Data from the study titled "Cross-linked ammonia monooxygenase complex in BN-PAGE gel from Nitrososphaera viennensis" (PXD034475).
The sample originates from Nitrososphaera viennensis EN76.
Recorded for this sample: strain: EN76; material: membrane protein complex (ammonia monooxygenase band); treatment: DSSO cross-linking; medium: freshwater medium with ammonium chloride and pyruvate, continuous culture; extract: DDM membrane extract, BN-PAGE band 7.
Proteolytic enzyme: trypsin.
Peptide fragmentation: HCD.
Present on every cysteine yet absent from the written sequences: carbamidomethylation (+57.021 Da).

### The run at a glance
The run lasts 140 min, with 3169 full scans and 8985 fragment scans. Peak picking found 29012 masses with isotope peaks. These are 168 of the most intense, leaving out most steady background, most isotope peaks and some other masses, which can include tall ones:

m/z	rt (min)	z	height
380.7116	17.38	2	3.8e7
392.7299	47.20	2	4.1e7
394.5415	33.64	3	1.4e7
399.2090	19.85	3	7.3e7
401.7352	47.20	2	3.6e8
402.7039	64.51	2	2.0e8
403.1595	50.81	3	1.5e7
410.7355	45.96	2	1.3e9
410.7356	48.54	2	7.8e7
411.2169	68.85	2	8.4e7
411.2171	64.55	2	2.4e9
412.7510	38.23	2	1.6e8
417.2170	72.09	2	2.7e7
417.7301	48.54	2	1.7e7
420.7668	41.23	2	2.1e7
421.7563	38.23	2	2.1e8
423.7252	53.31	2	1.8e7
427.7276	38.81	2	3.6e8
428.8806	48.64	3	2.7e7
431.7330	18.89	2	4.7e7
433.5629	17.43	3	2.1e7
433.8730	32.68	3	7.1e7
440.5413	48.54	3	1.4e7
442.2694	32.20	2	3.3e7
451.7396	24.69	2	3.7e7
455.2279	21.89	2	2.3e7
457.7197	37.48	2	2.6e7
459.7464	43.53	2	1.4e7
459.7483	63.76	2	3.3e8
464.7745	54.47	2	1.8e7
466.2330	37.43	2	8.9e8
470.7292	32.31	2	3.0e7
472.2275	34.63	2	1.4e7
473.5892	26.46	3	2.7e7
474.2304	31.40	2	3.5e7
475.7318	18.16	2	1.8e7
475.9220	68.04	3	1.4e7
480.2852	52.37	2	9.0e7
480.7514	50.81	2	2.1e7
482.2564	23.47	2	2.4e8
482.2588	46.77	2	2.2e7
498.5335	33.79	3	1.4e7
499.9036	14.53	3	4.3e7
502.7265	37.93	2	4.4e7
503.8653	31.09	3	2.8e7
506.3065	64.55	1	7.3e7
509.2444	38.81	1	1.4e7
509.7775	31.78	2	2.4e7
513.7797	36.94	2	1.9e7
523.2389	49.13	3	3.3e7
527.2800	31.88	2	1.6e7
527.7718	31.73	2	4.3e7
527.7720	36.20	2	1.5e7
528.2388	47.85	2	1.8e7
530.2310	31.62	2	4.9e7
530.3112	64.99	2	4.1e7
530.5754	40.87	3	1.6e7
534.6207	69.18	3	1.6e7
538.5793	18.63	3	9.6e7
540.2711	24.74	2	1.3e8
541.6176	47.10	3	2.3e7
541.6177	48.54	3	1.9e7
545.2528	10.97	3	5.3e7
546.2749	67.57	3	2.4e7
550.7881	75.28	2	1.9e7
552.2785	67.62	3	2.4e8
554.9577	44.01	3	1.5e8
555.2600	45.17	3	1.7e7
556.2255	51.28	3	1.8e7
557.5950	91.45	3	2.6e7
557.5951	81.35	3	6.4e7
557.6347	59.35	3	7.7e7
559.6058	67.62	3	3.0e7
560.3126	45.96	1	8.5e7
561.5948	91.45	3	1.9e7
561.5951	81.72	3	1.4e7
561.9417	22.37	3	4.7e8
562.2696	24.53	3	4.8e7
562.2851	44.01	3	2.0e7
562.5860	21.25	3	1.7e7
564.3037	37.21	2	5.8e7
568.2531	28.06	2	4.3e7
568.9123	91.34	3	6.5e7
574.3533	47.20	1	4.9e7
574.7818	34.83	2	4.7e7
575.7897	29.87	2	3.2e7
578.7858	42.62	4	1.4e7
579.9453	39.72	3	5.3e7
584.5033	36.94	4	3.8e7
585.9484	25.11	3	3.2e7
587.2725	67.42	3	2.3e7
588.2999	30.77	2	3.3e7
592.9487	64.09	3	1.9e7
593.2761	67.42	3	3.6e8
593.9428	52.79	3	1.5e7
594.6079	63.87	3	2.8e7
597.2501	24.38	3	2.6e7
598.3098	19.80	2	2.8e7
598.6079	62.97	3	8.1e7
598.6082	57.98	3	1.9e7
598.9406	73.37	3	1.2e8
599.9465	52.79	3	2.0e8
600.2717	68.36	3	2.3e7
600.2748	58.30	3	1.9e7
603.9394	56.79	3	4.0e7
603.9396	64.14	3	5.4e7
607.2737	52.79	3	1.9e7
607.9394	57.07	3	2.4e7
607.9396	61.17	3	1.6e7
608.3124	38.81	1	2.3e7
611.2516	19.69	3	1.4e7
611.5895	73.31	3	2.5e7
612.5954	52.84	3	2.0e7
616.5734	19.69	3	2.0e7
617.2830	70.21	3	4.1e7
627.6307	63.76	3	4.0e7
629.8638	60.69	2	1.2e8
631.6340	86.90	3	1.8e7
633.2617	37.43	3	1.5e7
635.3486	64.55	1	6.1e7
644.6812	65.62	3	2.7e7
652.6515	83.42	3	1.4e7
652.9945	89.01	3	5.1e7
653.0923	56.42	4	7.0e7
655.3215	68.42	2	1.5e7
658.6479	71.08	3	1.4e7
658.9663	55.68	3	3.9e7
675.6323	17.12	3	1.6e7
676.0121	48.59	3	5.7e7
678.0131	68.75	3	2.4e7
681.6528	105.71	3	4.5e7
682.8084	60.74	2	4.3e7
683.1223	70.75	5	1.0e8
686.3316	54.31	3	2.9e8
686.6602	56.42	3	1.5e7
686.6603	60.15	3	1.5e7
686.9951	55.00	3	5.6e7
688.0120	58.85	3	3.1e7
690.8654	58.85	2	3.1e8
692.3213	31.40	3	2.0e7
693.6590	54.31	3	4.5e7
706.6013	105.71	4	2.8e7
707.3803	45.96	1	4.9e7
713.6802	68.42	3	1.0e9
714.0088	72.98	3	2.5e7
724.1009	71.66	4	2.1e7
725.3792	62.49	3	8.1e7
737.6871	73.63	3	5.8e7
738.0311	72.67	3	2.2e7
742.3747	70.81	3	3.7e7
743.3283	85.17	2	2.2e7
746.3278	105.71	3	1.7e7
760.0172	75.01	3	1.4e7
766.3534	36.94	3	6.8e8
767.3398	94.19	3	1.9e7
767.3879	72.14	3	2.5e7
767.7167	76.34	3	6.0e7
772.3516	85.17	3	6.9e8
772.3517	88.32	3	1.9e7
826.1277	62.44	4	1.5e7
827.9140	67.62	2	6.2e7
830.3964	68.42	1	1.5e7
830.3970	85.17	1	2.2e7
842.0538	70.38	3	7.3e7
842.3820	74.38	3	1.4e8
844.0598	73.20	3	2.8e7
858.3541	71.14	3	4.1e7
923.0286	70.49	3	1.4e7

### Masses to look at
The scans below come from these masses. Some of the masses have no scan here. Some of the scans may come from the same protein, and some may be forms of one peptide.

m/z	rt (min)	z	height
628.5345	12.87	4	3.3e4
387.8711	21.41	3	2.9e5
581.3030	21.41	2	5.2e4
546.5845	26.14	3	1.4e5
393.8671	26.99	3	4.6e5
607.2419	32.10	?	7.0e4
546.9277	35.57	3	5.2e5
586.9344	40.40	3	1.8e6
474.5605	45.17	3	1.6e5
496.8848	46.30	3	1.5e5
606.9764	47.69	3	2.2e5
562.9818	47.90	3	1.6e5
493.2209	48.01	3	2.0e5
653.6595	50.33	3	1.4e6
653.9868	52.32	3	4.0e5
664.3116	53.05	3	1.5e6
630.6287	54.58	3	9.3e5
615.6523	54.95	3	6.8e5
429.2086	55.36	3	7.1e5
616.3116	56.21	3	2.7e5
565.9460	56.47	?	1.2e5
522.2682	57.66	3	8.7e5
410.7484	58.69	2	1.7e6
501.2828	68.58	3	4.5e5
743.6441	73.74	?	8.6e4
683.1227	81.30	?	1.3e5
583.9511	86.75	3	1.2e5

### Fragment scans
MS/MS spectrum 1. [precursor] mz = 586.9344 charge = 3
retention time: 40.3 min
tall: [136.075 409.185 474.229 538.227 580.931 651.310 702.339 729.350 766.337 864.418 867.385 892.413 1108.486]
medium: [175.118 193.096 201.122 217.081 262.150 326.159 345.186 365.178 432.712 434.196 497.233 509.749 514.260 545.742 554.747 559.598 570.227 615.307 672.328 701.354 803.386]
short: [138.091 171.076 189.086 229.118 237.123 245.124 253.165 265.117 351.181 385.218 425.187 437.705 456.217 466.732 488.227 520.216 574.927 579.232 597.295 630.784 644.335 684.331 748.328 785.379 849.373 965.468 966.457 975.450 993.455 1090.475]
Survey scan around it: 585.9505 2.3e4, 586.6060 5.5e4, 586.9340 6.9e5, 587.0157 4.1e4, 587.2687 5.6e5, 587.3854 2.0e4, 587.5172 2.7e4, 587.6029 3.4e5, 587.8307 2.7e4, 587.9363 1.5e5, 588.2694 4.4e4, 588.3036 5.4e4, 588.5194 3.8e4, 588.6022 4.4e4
Hits:
* LRDETGGYTDLEM[+15.9949]SR, very strong
Fragment ions: Y immonium = 136.075, b7 = 729.350, y4 = 538.227, y6 = 766.337, b8 = 892.413, y5 = 651.310, y6-64 = 702.339, a8 = 864.418, b10 = 1108.486, y4-64 = 474.229, y7 = 867.385, p-18^3 = 580.931, y3 = 409.185, y7-64 = 803.386, b6 = 672.328, int. TD = 217.081, b9^2 = 497.233, y2 = 262.150, b10-18^2 = 545.742, a7 = 701.354, y1 = 175.118, y3-64 = 345.186, y5^2 = 326.159, int. DL-28 = 201.122, b4 = 514.260, b5 = 615.307, b10^2 = 554.747, y7^2 = 434.196, b7^2 = 365.178, int. TD-28 = 189.086, y6-18 = 748.328, b9-18^2 = 488.227, b9 = 993.455, b2-17 = 253.165, a9 = 965.468, y7-18 = 849.373, y4-18 = 520.216, int. YT = 265.117, int. YT-28 = 237.123, b10-18 = 1090.475, y7-18^2 = 425.187, int. DL = 229.118, b3 = 385.218, a6 = 644.335, b8-18^2 = 437.705, y2-17 = 245.124, b9-18 = 975.450, b5-18 = 597.295

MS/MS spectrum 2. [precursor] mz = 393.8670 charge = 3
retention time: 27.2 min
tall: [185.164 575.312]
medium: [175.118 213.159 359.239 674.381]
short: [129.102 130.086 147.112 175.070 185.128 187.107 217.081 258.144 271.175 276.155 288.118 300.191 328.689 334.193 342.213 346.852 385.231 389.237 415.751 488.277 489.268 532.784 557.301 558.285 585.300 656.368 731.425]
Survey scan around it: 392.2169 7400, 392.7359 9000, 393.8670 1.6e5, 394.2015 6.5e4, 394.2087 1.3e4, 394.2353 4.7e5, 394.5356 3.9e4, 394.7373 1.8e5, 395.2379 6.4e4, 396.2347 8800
Hits:
* DSM[+15.9949]VDKVIEK, strong
Fragment ions: y1-18 = 129.102, a2 = 175.070, y1 = 147.112, y3 = 389.237, y2-18 = 258.144, y1-17 = 130.086, y2 = 276.155, y8^2 = 489.268, y7^2 = 415.751, y6 = 731.425, y5-17^2 = 300.191, y9^2 = 532.784

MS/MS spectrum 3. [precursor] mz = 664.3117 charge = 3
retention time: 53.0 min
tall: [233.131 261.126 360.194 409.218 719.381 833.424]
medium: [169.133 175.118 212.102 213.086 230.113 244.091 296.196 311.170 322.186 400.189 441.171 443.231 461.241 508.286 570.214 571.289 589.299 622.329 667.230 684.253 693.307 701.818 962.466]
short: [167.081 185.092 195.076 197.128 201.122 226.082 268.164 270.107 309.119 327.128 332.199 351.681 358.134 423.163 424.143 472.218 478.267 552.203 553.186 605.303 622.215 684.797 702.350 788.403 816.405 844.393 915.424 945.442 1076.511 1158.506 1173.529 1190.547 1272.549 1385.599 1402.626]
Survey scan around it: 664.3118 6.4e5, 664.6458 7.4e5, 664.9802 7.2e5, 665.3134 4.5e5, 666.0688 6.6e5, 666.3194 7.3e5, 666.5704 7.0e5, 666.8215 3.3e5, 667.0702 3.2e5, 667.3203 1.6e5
Hits:
* M[+15.9949]IVTQPDGGNENPNVSFR, very strong
Fragment ions: y6 = 719.381, b3 = 360.194, a2 = 233.131, b2 = 261.126, y7 = 833.424, y3 = 409.218, y5 = 622.329, b5 = 589.299, int. PDGGNE = 570.214, y4 = 508.286, int. NP = 212.102, int. PD = 213.086, y1 = 175.118, b5-18 = 571.289, b4-18 = 443.231, b4 = 461.241, y8 = 962.466, y13-17^2 = 693.307, y13^2 = 701.818, int. PDGGN = 441.171, int. TQ = 230.113, y2 = 322.186, int. PNV = 311.170, b3-64 = 296.196, int. NE = 244.091, int. PDG = 270.107, int. NE-18 = 226.082, y11 = 1190.547, a3 = 332.199, y13-17 = 1385.599, y8-17 = 945.442, y6-17^2 = 351.681, y13 = 1402.626, int. PD-28 = 185.092, y7-17 = 816.405, y6-17 = 702.350, b9 = 915.424, int. NEN = 358.134, y5-17 = 605.303, b11 = 1158.506, int. VT = 201.122, y9 = 1076.511, int. PDGG = 327.128, y11-17 = 1173.529, b2-64 = 197.128, b12 = 1272.549

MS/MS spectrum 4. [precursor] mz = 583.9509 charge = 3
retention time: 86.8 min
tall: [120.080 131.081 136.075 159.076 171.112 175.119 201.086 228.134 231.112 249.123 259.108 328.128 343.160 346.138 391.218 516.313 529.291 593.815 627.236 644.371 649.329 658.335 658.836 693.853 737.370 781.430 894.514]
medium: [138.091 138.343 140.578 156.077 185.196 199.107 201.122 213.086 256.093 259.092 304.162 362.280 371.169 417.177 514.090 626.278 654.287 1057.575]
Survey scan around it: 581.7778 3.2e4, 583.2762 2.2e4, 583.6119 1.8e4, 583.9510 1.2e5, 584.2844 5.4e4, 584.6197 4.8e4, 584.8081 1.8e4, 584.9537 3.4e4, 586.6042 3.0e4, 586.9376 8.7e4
Hits:
* EFSAEEYIHQVLER, very strong
Fragment ions: a2 = 249.123, y6 = 781.430, F immonium = 120.080, y5 = 644.371, y12^2 = 737.370, y6^2 = 391.218, y9^2 = 593.815, y10^2+i = 658.836, y10^2 = 658.335, y11^2 = 693.853, int. SA-28 = 131.081, y10-18^2 = 649.329, y7 = 894.514, y1 = 175.119, b2-18 = 259.108, int. SA = 159.076, y8^2 = 529.291, y4 = 516.313, b3-18 = 346.138, int. QV = 228.134, Y immonium = 136.075, int. AE = 201.086, y8 = 1057.575, b4-18 = 417.177, int. EE = 259.092, y2 = 304.162

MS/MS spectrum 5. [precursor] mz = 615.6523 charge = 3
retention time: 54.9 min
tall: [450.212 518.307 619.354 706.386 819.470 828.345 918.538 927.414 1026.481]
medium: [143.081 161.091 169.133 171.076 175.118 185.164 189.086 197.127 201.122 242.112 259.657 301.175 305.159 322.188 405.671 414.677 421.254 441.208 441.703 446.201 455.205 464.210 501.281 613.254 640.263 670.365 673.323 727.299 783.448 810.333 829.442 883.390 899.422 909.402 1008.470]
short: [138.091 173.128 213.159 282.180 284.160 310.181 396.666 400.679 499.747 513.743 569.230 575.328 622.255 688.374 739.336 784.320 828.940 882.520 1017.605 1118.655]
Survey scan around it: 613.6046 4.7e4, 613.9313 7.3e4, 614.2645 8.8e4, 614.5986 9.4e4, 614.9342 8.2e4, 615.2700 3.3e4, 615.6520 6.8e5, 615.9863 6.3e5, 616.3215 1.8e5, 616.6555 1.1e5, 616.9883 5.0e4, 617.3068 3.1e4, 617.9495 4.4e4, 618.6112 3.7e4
Hits:
* STATDHNTVVISTPVFR, very strong
Fragment ions: y6 = 706.386, y4 = 518.307, y7 = 819.470, b9 = 927.414, b10 = 1026.481, y8 = 918.538, b8 = 828.345, y5 = 619.354, a2 = 161.091, y4^2 = 259.657, b2 = 189.086, b9-18 = 909.402, y1 = 175.118, b8-18 = 810.333, int. VI-28 = 185.164, b2-18 = 171.076, b8-18^2 = 405.671, b9-18^2 = 455.205, b7 = 727.299, int. TV = 201.122, y5-18^2 = 301.175, y2-17 = 305.159, y4-17 = 501.281, b9^2 = 464.210, int. PV-28 = 169.133, b8^2 = 414.677, int. PV = 197.127, b3-18 = 242.112, a9 = 899.422, b10-18 = 1008.470, y2 = 322.188, b6 = 613.254, y15^2+i = 829.442, y3 = 421.254, b10^2 = 513.743, int. VI = 213.159, y6-18 = 688.374, int. TV-28 = 173.128, y15^2 = 828.940, y5^2 = 310.181, y10 = 1118.655, y9 = 1017.605

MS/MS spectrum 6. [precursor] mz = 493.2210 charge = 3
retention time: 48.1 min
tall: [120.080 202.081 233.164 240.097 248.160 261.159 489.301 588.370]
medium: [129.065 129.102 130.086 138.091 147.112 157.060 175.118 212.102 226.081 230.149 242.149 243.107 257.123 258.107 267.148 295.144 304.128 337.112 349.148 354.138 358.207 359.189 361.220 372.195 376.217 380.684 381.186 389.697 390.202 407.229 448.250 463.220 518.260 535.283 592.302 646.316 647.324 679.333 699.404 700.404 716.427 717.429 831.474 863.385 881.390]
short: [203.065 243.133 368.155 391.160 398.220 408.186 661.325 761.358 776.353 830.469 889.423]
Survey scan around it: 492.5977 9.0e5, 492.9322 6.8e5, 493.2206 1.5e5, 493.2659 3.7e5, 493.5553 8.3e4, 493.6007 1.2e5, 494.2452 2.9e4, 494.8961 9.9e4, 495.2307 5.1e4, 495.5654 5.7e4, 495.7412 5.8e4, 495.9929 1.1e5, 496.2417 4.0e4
Hits:
* SNFFTSDSGSSSVR, very strong
Fragment ions: F immonium = 120.080, b2 = 202.081, y6 = 592.302, y5 = 535.283, y4 = 448.250, y7 = 679.333, y5-17 = 518.260, b3 = 349.148, y9 = 881.390, y1 = 175.118, y3 = 361.220, y9-18 = 863.385, y8-18 = 776.353, y7-18 = 661.325
Likely co-fragmented peptide: FLEQQNQVLQTK (3+, m/z 492.60): y1 = 147.112, y2 = 248.160, b2 = 261.159, y3 = 376.217, b3 = 390.202, y4 = 489.301, y5 = 588.370, b5 = 646.316, y6 = 716.427, y7 = 830.469

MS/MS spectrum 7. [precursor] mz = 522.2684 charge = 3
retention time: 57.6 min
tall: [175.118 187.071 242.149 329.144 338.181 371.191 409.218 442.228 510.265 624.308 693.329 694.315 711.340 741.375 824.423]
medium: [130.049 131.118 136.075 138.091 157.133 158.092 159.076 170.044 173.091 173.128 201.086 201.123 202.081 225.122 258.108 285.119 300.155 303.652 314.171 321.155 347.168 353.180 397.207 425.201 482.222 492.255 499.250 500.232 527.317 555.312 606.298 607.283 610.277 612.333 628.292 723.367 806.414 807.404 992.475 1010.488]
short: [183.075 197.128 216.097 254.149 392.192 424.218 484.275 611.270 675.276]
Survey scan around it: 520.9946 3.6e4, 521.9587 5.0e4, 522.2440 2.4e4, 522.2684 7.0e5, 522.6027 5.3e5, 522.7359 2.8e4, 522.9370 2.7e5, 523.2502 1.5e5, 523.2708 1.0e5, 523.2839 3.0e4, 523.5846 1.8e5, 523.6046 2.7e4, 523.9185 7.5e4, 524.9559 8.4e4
Hits:
* IQEAIGELSNTAYR, very strong
Fragment ions: y6 = 711.340, y5 = 624.308, y4 = 510.265, b2 = 242.149, y3 = 409.218, b4 = 442.228, y6-17 = 694.315, y1 = 175.118, b7 = 741.375, y6-18 = 693.329, b3 = 371.191, int. GE = 187.071, y7 = 824.423, int. QEA = 329.144, y2 = 338.181, y5-17 = 607.283, int. EA = 201.086, y9-18 = 992.475, int. IGE = 300.155, y9 = 1010.488, b2-17 = 225.122, y5-18 = 606.298, int. QE = 258.108, b5 = 555.312, b6 = 612.333, y7-17 = 807.404, b4-17 = 425.201, y2-17 = 321.155, y7-18 = 806.414, Y immonium = 136.075, y5-18^2 = 303.652, int. SN = 202.081, int. LS = 201.123, y6-18^2 = 347.168, int. EAI = 314.171, b3-18 = 353.180, int. TA = 173.091, b7-18 = 723.367, a5 = 527.317, y1-17 = 158.092, int. LS-28 = 173.128, int. GE-28 = 159.076, y4-18 = 492.255, int. EA-18 = 183.075, b4-18 = 424.218, int. NT = 216.097, y3-17 = 392.192

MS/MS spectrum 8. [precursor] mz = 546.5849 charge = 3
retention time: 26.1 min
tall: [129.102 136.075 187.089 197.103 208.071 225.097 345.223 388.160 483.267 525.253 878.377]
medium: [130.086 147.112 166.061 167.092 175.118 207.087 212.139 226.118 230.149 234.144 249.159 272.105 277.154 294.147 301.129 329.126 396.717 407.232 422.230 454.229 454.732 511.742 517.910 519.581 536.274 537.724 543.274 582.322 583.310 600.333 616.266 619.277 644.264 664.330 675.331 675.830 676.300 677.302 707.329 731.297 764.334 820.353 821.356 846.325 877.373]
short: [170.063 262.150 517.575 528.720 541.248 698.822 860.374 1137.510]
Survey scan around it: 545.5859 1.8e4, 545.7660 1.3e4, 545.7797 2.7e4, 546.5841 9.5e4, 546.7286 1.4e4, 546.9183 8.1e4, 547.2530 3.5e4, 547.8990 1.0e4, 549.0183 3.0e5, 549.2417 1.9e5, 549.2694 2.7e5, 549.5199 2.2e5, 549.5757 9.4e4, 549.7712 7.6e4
Hits:
* SHYLDDDKQELM[+15.9949]K, very strong
Fragment ions: b2 = 225.097, y1-18 = 129.102, b3 = 388.160, Y immonium = 136.075, a2 = 197.103, p-64^3 = 525.253, y11^2 = 707.329, y1-17 = 130.086, int. YL-28 = 249.159, y1 = 147.112, b7 = 846.325, b5 = 616.266, y5 = 664.330, y2 = 294.147, b6 = 731.297, y7^2+i = 454.732, y7^2 = 454.229, y6^2 = 396.717, y11-64^2+i = 675.830, y7-64^2 = 422.230, y11-64^2 = 675.331, y2-64 = 230.149, y5-64 = 600.333, y8^2 = 511.742, y3 = 407.232, b2-18 = 207.087, int. HY = 301.129, int. YL = 277.154, y4 = 536.274, y12^3 = 517.575, y9 = 1137.510, y11-17^2 = 698.822

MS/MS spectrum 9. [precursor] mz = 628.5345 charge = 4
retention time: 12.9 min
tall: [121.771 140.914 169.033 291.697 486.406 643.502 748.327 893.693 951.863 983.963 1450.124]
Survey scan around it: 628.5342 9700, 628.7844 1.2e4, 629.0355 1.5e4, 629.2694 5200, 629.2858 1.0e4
Hits: unidentified

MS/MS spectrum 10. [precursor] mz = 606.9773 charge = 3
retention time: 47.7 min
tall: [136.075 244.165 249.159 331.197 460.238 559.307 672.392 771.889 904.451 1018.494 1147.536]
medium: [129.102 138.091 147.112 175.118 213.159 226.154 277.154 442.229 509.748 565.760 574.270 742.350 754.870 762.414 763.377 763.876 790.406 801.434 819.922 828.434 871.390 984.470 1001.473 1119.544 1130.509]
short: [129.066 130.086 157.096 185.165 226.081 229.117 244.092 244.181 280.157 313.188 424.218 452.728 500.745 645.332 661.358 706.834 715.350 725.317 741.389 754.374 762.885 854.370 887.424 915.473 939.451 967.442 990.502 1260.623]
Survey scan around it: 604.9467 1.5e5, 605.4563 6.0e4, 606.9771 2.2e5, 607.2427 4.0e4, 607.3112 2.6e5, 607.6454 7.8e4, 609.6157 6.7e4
Hits:
* YLLRDENNEIVESPK, very strong
Fragment ions: Y immonium = 136.075, y5 = 559.307, a2 = 249.159, y2 = 244.165, y6 = 672.392, y13^2 = 771.889, y3 = 331.197, b7 = 904.451, y4 = 460.238, b9 = 1147.536, b8 = 1018.494, b2 = 277.154, y14^2 = 828.434, y13-17^2+i = 763.876, y13-17^2 = 763.377, b9^2 = 574.270, b6 = 790.406, y7 = 801.434, b9-17 = 1130.509, y1-18 = 129.102, y14-17^2 = 819.922, y4-18 = 442.229, y1 = 147.112, a9 = 1119.544, y2-18 = 226.154, a6 = 762.414, b8-17 = 1001.473, b9-17^2 = 565.760, int. IV = 213.159, b8^2 = 509.748, y12-17^2 = 706.834, y13-18^2 = 762.885, int. IV-28 = 185.165, a8 = 990.502, b7^2 = 452.728, b7-17 = 887.424, y8 = 915.473, int. VE = 229.117, y1-17 = 130.086, b8-18^2 = 500.745, y5^2 = 280.157, b5 = 661.358, y3-18^2 = 157.096, y3-18 = 313.188, y12^2 = 715.350, b10 = 1260.623, int. EN-18 = 226.081, int. EN = 244.092

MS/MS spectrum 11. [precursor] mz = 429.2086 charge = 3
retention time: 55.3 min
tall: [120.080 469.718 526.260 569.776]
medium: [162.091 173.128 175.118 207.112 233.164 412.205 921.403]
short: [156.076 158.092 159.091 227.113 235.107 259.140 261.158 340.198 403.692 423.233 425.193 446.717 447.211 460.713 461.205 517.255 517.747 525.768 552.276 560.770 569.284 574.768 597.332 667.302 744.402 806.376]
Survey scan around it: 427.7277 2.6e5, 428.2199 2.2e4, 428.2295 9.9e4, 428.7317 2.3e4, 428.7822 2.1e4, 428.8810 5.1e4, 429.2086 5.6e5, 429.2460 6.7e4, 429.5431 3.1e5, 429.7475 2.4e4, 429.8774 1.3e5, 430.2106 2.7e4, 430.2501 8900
Hits:
* FSLN[+0.9840]RDEFTR, very strong
Fragment ions: F immonium = 120.080, y9^2 = 569.776, y7^2 = 469.718, y8^2 = 526.260, a2 = 207.112, y6^2 = 412.205, y1 = 175.118, y7-17 = 921.403, b2 = 235.107, y4 = 552.276, y7-17^2 = 461.205, y5 = 667.302, y9-18^2 = 560.770, y3 = 423.233, y8-17^2 = 517.747, y7-18^2 = 460.713, y1-17 = 158.092, y2-17 = 259.140, y6-17^2 = 403.692, y8-18^2 = 517.255, y6-17 = 806.376

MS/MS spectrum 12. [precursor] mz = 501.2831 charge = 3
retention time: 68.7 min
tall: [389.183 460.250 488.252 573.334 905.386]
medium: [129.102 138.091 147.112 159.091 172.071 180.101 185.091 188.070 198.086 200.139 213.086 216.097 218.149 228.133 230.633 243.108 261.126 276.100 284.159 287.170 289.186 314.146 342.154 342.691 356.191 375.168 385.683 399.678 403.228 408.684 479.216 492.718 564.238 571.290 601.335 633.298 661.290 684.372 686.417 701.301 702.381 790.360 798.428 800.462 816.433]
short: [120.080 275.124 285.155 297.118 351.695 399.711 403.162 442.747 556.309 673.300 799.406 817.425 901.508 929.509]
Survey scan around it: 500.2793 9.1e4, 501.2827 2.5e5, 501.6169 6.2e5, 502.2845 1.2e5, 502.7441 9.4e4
Hits:
* IM[+15.9949]QVLTNIIGNAAK, very strong
Fragment ions: y5 = 460.250, y6 = 573.334, b4 = 488.252, b3 = 389.183, b5 = 601.335, y2 = 218.149, y2-18 = 200.139, y7 = 686.417, b7 = 816.433, int. GNA = 243.108, b2 = 261.126, int. M[+15.9949]QV = 375.168, int. TN = 216.097, y8 = 800.462, y1 = 147.112, b6-18 = 684.372, int. GNAA = 314.146, y1-18 = 129.102, y3 = 289.186, int. M[+15.9949]Q = 276.100, int. GN = 172.071, int. TN-18 = 198.086, y6^2 = 287.170, int. QV = 228.133, int. IGNA = 356.191, b6 = 702.381, y4 = 403.228, int. IGN = 285.155, b7-17 = 799.406, y9 = 901.508, y6-17 = 556.309, b8 = 929.509, y9-17^2 = 442.747

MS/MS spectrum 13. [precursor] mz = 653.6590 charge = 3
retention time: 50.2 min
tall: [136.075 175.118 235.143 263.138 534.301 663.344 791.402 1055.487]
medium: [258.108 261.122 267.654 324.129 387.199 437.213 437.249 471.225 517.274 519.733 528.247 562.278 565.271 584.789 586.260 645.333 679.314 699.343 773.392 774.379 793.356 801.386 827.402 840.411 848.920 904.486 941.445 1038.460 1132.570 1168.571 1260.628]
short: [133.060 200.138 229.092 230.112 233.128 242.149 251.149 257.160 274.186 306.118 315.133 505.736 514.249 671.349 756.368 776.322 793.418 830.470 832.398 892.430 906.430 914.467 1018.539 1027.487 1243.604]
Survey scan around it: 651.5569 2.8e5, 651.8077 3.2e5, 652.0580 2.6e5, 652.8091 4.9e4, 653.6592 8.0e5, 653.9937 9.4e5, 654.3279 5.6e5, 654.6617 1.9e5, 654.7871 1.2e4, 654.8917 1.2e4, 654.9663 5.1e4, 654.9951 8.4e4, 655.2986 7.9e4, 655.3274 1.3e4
Hits:
* YVADHIQNNIQEPYVR, very strong
Fragment ions: y6 = 791.402, y4 = 534.301, Y immonium = 136.075, a2 = 235.143, y5 = 663.344, b9 = 1055.487, b2 = 263.138, y1 = 175.118, int. ADH = 324.129, b8 = 941.445, b9^2 = 528.247, y6-17 = 774.379, y4^2 = 267.654, y14^2 = 848.920, y7 = 904.486, b7 = 827.402, b6 = 699.343, b5 = 586.260, y6-18 = 773.392, y4-17 = 517.274, b10 = 1168.571, int. ADHI = 437.213, b10^2 = 584.789, y6-18^2 = 387.199, b9-17 = 1038.460, y10 = 1260.628, b9-17^2 = 519.733, y14-17^2 = 840.411, int. QE = 258.108, y5-18 = 645.333, y9 = 1132.570, b8^2 = 471.225, int. PY = 261.122, y3 = 437.249, y2 = 274.186, int. NN = 229.092, y10-17 = 1243.604, int. IQ = 242.149, int. PY-28 = 233.128, y2-17 = 257.160, a6 = 671.349, a9 = 1027.487, int. HI = 251.149, int. QE-28 = 230.112

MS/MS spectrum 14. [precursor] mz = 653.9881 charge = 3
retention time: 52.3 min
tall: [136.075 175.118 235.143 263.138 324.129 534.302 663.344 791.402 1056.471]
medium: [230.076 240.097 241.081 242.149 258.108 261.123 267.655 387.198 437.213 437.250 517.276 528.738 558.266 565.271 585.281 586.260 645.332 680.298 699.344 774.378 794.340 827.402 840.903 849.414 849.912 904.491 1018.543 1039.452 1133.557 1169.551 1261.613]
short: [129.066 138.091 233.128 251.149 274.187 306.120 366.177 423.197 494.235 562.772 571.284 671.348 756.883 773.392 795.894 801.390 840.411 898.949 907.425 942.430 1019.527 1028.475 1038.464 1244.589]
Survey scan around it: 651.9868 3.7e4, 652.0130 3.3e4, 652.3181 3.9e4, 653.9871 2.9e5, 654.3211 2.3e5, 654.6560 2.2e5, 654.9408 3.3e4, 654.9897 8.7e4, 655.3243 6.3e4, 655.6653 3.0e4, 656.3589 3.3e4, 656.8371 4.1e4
Compared with scan 13, this peptide measures about 0.99 Da heavier. Recurring here: scan 13's y1, y2, y3, y4, y4^2, y5, y6 and y7. Shifted by that mass, divided by the ion's charge: that scan's b8 to 942.430, b9 to 1056.471, b9^2 to 528.738, b10 to 1169.551, b10^2 to 585.281.
Hits:
* YVADHIQN[+0.9840]NIQEPYVR, strong
* YVADHIQNN[+0.9840]IQEPYVR, very weak
Same sequence; the site is what is uncertain.
Fragment ions for the leading candidate: y4 = 534.302, Y immonium = 136.075, a2 = 235.143, y6 = 791.402, y5 = 663.344, b9 = 1056.471, y1 = 175.118, int. ADH = 324.129, b2 = 263.138, b7 = 827.402, y14^2+i = 849.912, y4^2 = 267.655, y6-17 = 774.378, b6 = 699.344, y9 = 1133.557, y7 = 904.491, b10 = 1169.551, y14^2 = 849.414, y10 = 1261.613, int. ADHI = 437.213, y6-18^2 = 387.198, y4-17 = 517.276, y14-17^2 = 840.903, y3 = 437.250, b5 = 586.260, b9^2 = 528.738, int. N[+0.9840]N = 230.076, int. QE = 258.108, int. QE-18 = 240.097, b9-17 = 1039.452, y5-18 = 645.332, b10^2 = 585.281, int. PY = 261.123, a5 = 558.266, int. IQ = 242.149, y6-18 = 773.392, a9 = 1028.475, y2 = 274.187, y10-17 = 1244.589, b8 = 942.430, int. PY-28 = 233.128, a6 = 671.348, b9-18 = 1038.464, y15^2 = 898.949, int. HI = 251.149, y14-18^2 = 840.411, int. DHI = 366.177, int. DHIQ = 494.235, int. VADH = 423.197

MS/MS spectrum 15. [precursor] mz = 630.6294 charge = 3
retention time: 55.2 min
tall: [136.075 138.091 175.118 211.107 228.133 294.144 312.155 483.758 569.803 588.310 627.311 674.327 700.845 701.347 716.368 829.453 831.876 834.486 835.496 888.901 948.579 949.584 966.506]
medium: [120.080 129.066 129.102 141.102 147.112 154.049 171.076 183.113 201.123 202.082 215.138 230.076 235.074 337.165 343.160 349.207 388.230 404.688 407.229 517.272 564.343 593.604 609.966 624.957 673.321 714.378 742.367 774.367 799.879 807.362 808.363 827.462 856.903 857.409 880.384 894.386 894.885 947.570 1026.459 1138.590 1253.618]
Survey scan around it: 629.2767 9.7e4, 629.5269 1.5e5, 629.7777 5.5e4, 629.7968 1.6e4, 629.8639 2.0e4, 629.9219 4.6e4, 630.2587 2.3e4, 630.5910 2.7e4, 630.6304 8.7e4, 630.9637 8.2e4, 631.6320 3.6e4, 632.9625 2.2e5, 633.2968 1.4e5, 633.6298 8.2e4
Hits:
* INDM[+15.9949]FDTAHIQAEVNR, very strong
Fragment ions: y6 = 716.368, y7 = 829.453, y14^2 = 831.876, y8 = 966.506, y1 = 175.118, y11^2 = 627.311, y5 = 588.310, b2-17 = 211.107, y15^2 = 888.901, b2 = 228.133, y8^2 = 483.758, y10^2 = 569.803, y12^2 = 700.845, y14-64^2 = 799.879, y13^2 = 774.367, y13-64^2 = 742.367, y15-64^2+i = 857.409, y11 = 1253.618, F immonium = 120.080, y15-64^2 = 856.903, b3 = 343.160, y3 = 388.230, y15-17^2 = 880.384, y10 = 1138.590, y4 = 517.272, p-17^3 = 624.957

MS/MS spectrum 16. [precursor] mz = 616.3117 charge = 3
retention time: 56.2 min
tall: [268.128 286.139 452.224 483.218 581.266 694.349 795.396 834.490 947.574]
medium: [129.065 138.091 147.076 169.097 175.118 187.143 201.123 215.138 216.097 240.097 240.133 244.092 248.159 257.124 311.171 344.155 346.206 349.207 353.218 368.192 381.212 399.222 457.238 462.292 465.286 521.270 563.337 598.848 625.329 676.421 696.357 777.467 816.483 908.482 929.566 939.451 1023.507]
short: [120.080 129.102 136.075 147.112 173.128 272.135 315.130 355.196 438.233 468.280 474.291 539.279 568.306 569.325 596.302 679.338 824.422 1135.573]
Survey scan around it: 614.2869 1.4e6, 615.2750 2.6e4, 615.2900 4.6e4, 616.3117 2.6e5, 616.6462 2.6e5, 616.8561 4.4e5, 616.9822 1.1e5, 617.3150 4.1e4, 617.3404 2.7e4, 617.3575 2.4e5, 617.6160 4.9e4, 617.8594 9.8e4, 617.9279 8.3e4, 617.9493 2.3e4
Hits:
* ISQQPAAQDITIEYNR, very strong
Fragment ions: y6 = 795.396, y4 = 581.266, y5 = 694.349, int. PAAQD = 483.218, y3 = 452.224, y8 = 1023.507, b4 = 457.238, int. PAA = 240.133, b9 = 939.451, y7 = 908.482, y1 = 175.118, int. SQQ = 344.155, b2 = 201.123, int. QPAA = 368.192, b3-18 = 311.171, b6 = 625.329, b7-17 = 679.338, int. AQD = 315.130, b11-18 = 1135.573, a2 = 173.128, Y immonium = 136.075, b8 = 824.422, int. PAAQDI = 596.302, y2-17 = 272.135

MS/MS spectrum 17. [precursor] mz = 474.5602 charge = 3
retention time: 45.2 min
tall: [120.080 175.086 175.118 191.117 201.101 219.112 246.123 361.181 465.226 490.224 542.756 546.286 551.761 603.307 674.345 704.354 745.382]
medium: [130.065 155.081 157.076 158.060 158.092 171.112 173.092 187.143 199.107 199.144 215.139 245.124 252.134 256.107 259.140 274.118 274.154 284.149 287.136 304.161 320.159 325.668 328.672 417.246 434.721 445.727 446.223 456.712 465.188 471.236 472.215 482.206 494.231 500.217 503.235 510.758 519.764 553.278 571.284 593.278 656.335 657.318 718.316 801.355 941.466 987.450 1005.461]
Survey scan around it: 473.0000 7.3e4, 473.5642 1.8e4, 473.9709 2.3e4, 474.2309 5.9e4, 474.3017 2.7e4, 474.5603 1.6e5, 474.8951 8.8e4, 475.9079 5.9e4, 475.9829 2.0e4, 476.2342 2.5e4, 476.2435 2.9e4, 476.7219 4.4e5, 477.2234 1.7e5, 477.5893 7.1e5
Hits:
* FATPPGM[+15.9949]TIEADR, very strong
Fragment ions: F immonium = 120.080, y4 = 490.224, y1 = 175.118, a2 = 191.117, b2 = 219.112, y10-18^2 = 542.756, b2-18 = 201.101, y6 = 704.354, y10^2 = 551.761, y3 = 361.181, y5 = 603.307, int. TP-28 = 171.112, y4-18 = 472.215, y9-64 = 941.466, y9-18^2 = 494.231, y10-64^2 = 519.764, b6 = 571.284, y1-17 = 158.092, int. PPG = 252.134, y9 = 1005.461, int. PPGM[+15.9949]T = 500.217, y9-64^2 = 471.236, y9^2 = 503.235, b6-18 = 553.278, int. AT = 173.092, b3 = 320.159, y9-18 = 987.450, b7 = 718.316, int. TP = 199.107, int. TI-28 = 187.143, int. TI = 215.139, y11-18^2 = 593.278, b8-18 = 801.355, int. PG = 155.081

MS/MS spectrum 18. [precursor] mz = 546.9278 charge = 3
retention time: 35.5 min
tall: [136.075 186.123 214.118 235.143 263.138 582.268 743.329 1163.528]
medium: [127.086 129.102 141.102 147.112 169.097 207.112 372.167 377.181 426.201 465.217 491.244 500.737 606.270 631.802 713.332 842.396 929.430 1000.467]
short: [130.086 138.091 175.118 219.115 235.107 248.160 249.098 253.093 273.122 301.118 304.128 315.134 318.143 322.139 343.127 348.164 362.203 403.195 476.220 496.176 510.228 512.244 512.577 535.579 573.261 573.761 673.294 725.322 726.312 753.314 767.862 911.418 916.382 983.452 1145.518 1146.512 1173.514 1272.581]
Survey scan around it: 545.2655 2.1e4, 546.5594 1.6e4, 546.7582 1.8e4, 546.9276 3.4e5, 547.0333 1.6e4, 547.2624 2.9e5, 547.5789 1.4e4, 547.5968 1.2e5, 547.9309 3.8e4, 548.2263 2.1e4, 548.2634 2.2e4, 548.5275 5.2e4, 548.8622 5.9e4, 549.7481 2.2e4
Hits:
* NVYVYASVHDENTK, very strong
Fragment ions: a2 = 186.123, Y immonium = 136.075, int. VY-28 = 235.143, y10^2 = 582.268, int. VY = 263.138, y10 = 1163.528, b2 = 214.118, y6 = 743.329, y9 = 1000.467, y12^2 = 713.332, y8 = 929.430, y5 = 606.270, y11^2 = 631.802, y9^2 = 500.737, y7 = 842.396, b3 = 377.181, y6^2 = 372.167, y4 = 491.244, int. YA-28 = 207.112, y1 = 147.112, y8^2 = 465.217, int. YVY = 426.201, y1-18 = 129.102, y1-17 = 130.086, int. YA = 235.107, int. YAS-18 = 304.128, y2 = 248.160, int. YAS = 322.139, y3 = 362.203, int. HD = 253.093, y6-18 = 725.322, y10-18^2+i = 573.761, y10-18^2 = 573.261, int. HDEN = 496.176, y8-18 = 911.418, y10-18 = 1145.518

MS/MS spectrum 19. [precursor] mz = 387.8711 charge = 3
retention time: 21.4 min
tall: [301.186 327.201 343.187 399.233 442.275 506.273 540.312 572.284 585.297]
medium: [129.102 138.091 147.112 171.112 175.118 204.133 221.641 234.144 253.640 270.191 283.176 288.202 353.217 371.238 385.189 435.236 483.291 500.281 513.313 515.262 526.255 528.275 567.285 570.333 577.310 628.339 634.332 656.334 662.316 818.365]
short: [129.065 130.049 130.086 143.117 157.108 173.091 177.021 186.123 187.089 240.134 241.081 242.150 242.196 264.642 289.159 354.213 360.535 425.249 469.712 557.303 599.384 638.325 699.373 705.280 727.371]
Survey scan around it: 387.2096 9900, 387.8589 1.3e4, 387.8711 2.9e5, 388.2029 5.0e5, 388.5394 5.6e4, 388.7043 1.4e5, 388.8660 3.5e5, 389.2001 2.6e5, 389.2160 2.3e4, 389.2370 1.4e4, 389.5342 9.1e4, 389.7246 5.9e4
Hits:
* RIEEGAAM[+15.9949]IR, very strong
Fragment ions: b5 = 585.297, y4 = 506.273, b3 = 399.233, y4-64 = 442.275, y3 = 435.236, a3 = 371.238, y2 = 288.202, b4 = 528.275, b2 = 270.191, b6 = 656.334, y1 = 175.118, y4^2 = 253.640, y5 = 577.310, y4-64^2 = 221.641, y5-64 = 513.313, b5-18 = 567.285, y6-64 = 570.333, a6 = 628.339, a4 = 500.281, y6 = 634.332, a2 = 242.196, a5 = 557.303, b6-18 = 638.325, b7 = 727.371, a7 = 699.373, y5^2 = 289.159, y1-18 = 157.108, b4^2 = 264.642

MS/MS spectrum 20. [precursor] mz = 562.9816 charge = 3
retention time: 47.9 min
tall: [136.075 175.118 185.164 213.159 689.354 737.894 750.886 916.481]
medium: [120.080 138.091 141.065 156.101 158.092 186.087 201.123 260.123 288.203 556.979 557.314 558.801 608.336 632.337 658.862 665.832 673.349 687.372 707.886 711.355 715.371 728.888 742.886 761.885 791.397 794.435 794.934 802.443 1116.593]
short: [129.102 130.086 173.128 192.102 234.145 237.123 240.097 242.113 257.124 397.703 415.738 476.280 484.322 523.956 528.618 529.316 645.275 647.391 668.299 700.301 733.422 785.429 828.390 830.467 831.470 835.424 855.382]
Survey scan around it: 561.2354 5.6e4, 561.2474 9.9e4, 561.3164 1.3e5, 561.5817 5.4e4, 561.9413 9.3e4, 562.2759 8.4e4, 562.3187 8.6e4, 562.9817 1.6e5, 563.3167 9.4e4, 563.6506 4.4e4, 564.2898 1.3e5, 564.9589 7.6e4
Hits:
* VLTGTVK[+72.0211]NIGNTELR, very weak
Fragment ions: y13^2 = 737.894, a2 = 185.164, y6 = 689.354, y8 = 916.481, y1 = 175.118, b2 = 213.159, int. TV = 201.123, y12^2 = 687.372, y9 = 1116.593, y9^2 = 558.801, y14^2+i = 794.934, y13-18^2 = 728.888, y2 = 288.203, y14^2 = 794.435, y1-17 = 158.092, y10^2 = 608.336, p-18^3+i = 557.314, y7 = 802.443, y11^2 = 658.862, p-18^3 = 556.979, int. TGT = 260.123, y5 = 632.337, int. TGT-18 = 242.113, int. TV-28 = 173.128

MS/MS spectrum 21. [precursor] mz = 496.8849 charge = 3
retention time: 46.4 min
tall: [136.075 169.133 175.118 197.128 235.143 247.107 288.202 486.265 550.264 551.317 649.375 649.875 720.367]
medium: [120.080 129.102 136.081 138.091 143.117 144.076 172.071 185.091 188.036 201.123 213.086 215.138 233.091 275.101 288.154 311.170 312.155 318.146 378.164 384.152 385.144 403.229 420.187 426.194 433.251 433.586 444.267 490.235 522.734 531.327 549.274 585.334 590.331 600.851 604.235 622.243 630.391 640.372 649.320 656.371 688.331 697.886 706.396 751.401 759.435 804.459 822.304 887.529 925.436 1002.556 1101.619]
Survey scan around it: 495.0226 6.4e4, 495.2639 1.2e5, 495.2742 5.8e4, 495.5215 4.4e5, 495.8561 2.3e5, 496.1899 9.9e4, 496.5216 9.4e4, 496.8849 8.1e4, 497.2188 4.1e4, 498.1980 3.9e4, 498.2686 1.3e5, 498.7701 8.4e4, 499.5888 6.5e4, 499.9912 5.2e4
Hits:
* NGTEYGM[+15.9949]AVM[+15.9949]DIR, strong
Fragment ions: Y immonium = 136.075, y2 = 288.202, y4 = 550.264, y1 = 175.118, y4-64 = 486.265, y6 = 720.367, y6-64 = 656.371, y5-64 = 585.334, b6-18 = 604.235, y3 = 403.229, b6 = 622.243, b2 = 172.071, b8-18 = 822.304, a2 = 144.076, int. M[+15.9949]AV = 318.146, b4-18 = 384.152

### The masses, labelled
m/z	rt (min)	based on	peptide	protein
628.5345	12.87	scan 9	unknown	-
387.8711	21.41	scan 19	RIEEGAAM[+15.9949]IR	pdxS
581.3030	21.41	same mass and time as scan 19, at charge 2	RIEEGAAM[+15.9949]IR	pdxS
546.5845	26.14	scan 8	SHYLDDDKQELM[+15.9949]K	pdxS
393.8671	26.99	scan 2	DSM[+15.9949]VDKVIEK	Nitrogen regulatory protein P-II (A0A060HQ70)
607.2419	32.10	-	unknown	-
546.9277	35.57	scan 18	NVYVYASVHDENTK	CARDB domain-containing protein (A0A060HFT4)
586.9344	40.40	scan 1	LRDETGGYTDLEM[+15.9949]SR	Putative DNA double-strand break repair Rad50 ATPase (A0A060HKE6)
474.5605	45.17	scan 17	FATPPGM[+15.9949]TIEADR	histidine kinase (A0A060HDF3)
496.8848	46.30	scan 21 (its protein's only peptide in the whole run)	NGTEYGM[+15.9949]AVM[+15.9949]DIR	Putative signal transduction response regulator, receiver domain (A0A060HFD6) (rests on one peptide)
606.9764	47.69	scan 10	YLLRDENNEIVESPK	nrdZ
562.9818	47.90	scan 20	VLTGTVK[+72.0211]NIGNTELR (only a guess)	CARDB domain-containing protein (A0A060HFT4), if the peptide is right
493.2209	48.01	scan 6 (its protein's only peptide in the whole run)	SNFFTSDSGSSSVR	appB (rests on one peptide)
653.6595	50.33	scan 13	YVADHIQNNIQEPYVR	nrdZ
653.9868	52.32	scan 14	YVADHIQN[+0.9840]NIQEPYVR (site uncertain)	nrdZ
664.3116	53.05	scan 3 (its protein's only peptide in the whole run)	M[+15.9949]IVTQPDGGNENPNVSFR	Uncharacterized protein (A0A060HFH9) (rests on one peptide)
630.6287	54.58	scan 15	INDM[+15.9949]FDTAHIQAEVNR	Putative DNA double-strand break repair Rad50 ATPase (A0A060HKE6)
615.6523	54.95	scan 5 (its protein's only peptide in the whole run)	STATDHNTVVISTPVFR	histidine kinase (A0A060HLN9) (rests on one peptide)
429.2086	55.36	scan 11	FSLN[+0.9840]RDEFTR	Uncharacterized protein (A0A060HW07)
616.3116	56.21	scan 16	ISQQPAAQDITIEYNR	Uncharacterized protein (A0A060HW07)
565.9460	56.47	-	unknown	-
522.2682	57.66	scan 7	IQEAIGELSNTAYR	atpC
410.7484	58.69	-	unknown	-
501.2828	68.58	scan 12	IM[+15.9949]QVLTNIIGNAAK	histidine kinase (A0A060HDF3)
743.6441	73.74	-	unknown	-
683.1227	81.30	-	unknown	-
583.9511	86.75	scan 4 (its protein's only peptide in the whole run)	EFSAEEYIHQVLER	gatA (rests on one peptide)

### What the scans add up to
- Scans 1 and 15: 2 peptides of Putative DNA double-strand break repair Rad50 ATPase (NVIE_016790, A0A060HKE6). These scans cover residues 191-205 and 359-374 of its 699 residues.
- Scans 8 and 19: 2 peptides of Pyridoxal 5'-phosphate synthase subunit PdxS (pdxS, A0A060HUX4). These scans cover residues 163-172 and 201-213 of its 325 residues.
- Scans 10, 13 and 14: 2 peptides of Vitamin B12-dependent ribonucleotide reductase (nrdZ, A0A060HI75). These scans cover residues 200-214 and 875-890 of its 971 residues.
- Scans 11 and 16: 2 peptides of Uncharacterized protein (NVIE_029440, A0A060HW07). These scans cover residues 25-40 and 86-95 of its 170 residues.
- Scans 12 and 17: 2 peptides of histidine kinase (NVIE_005590, A0A060HDF3). These scans cover residues 433-445 and 448-461 of its 566 residues.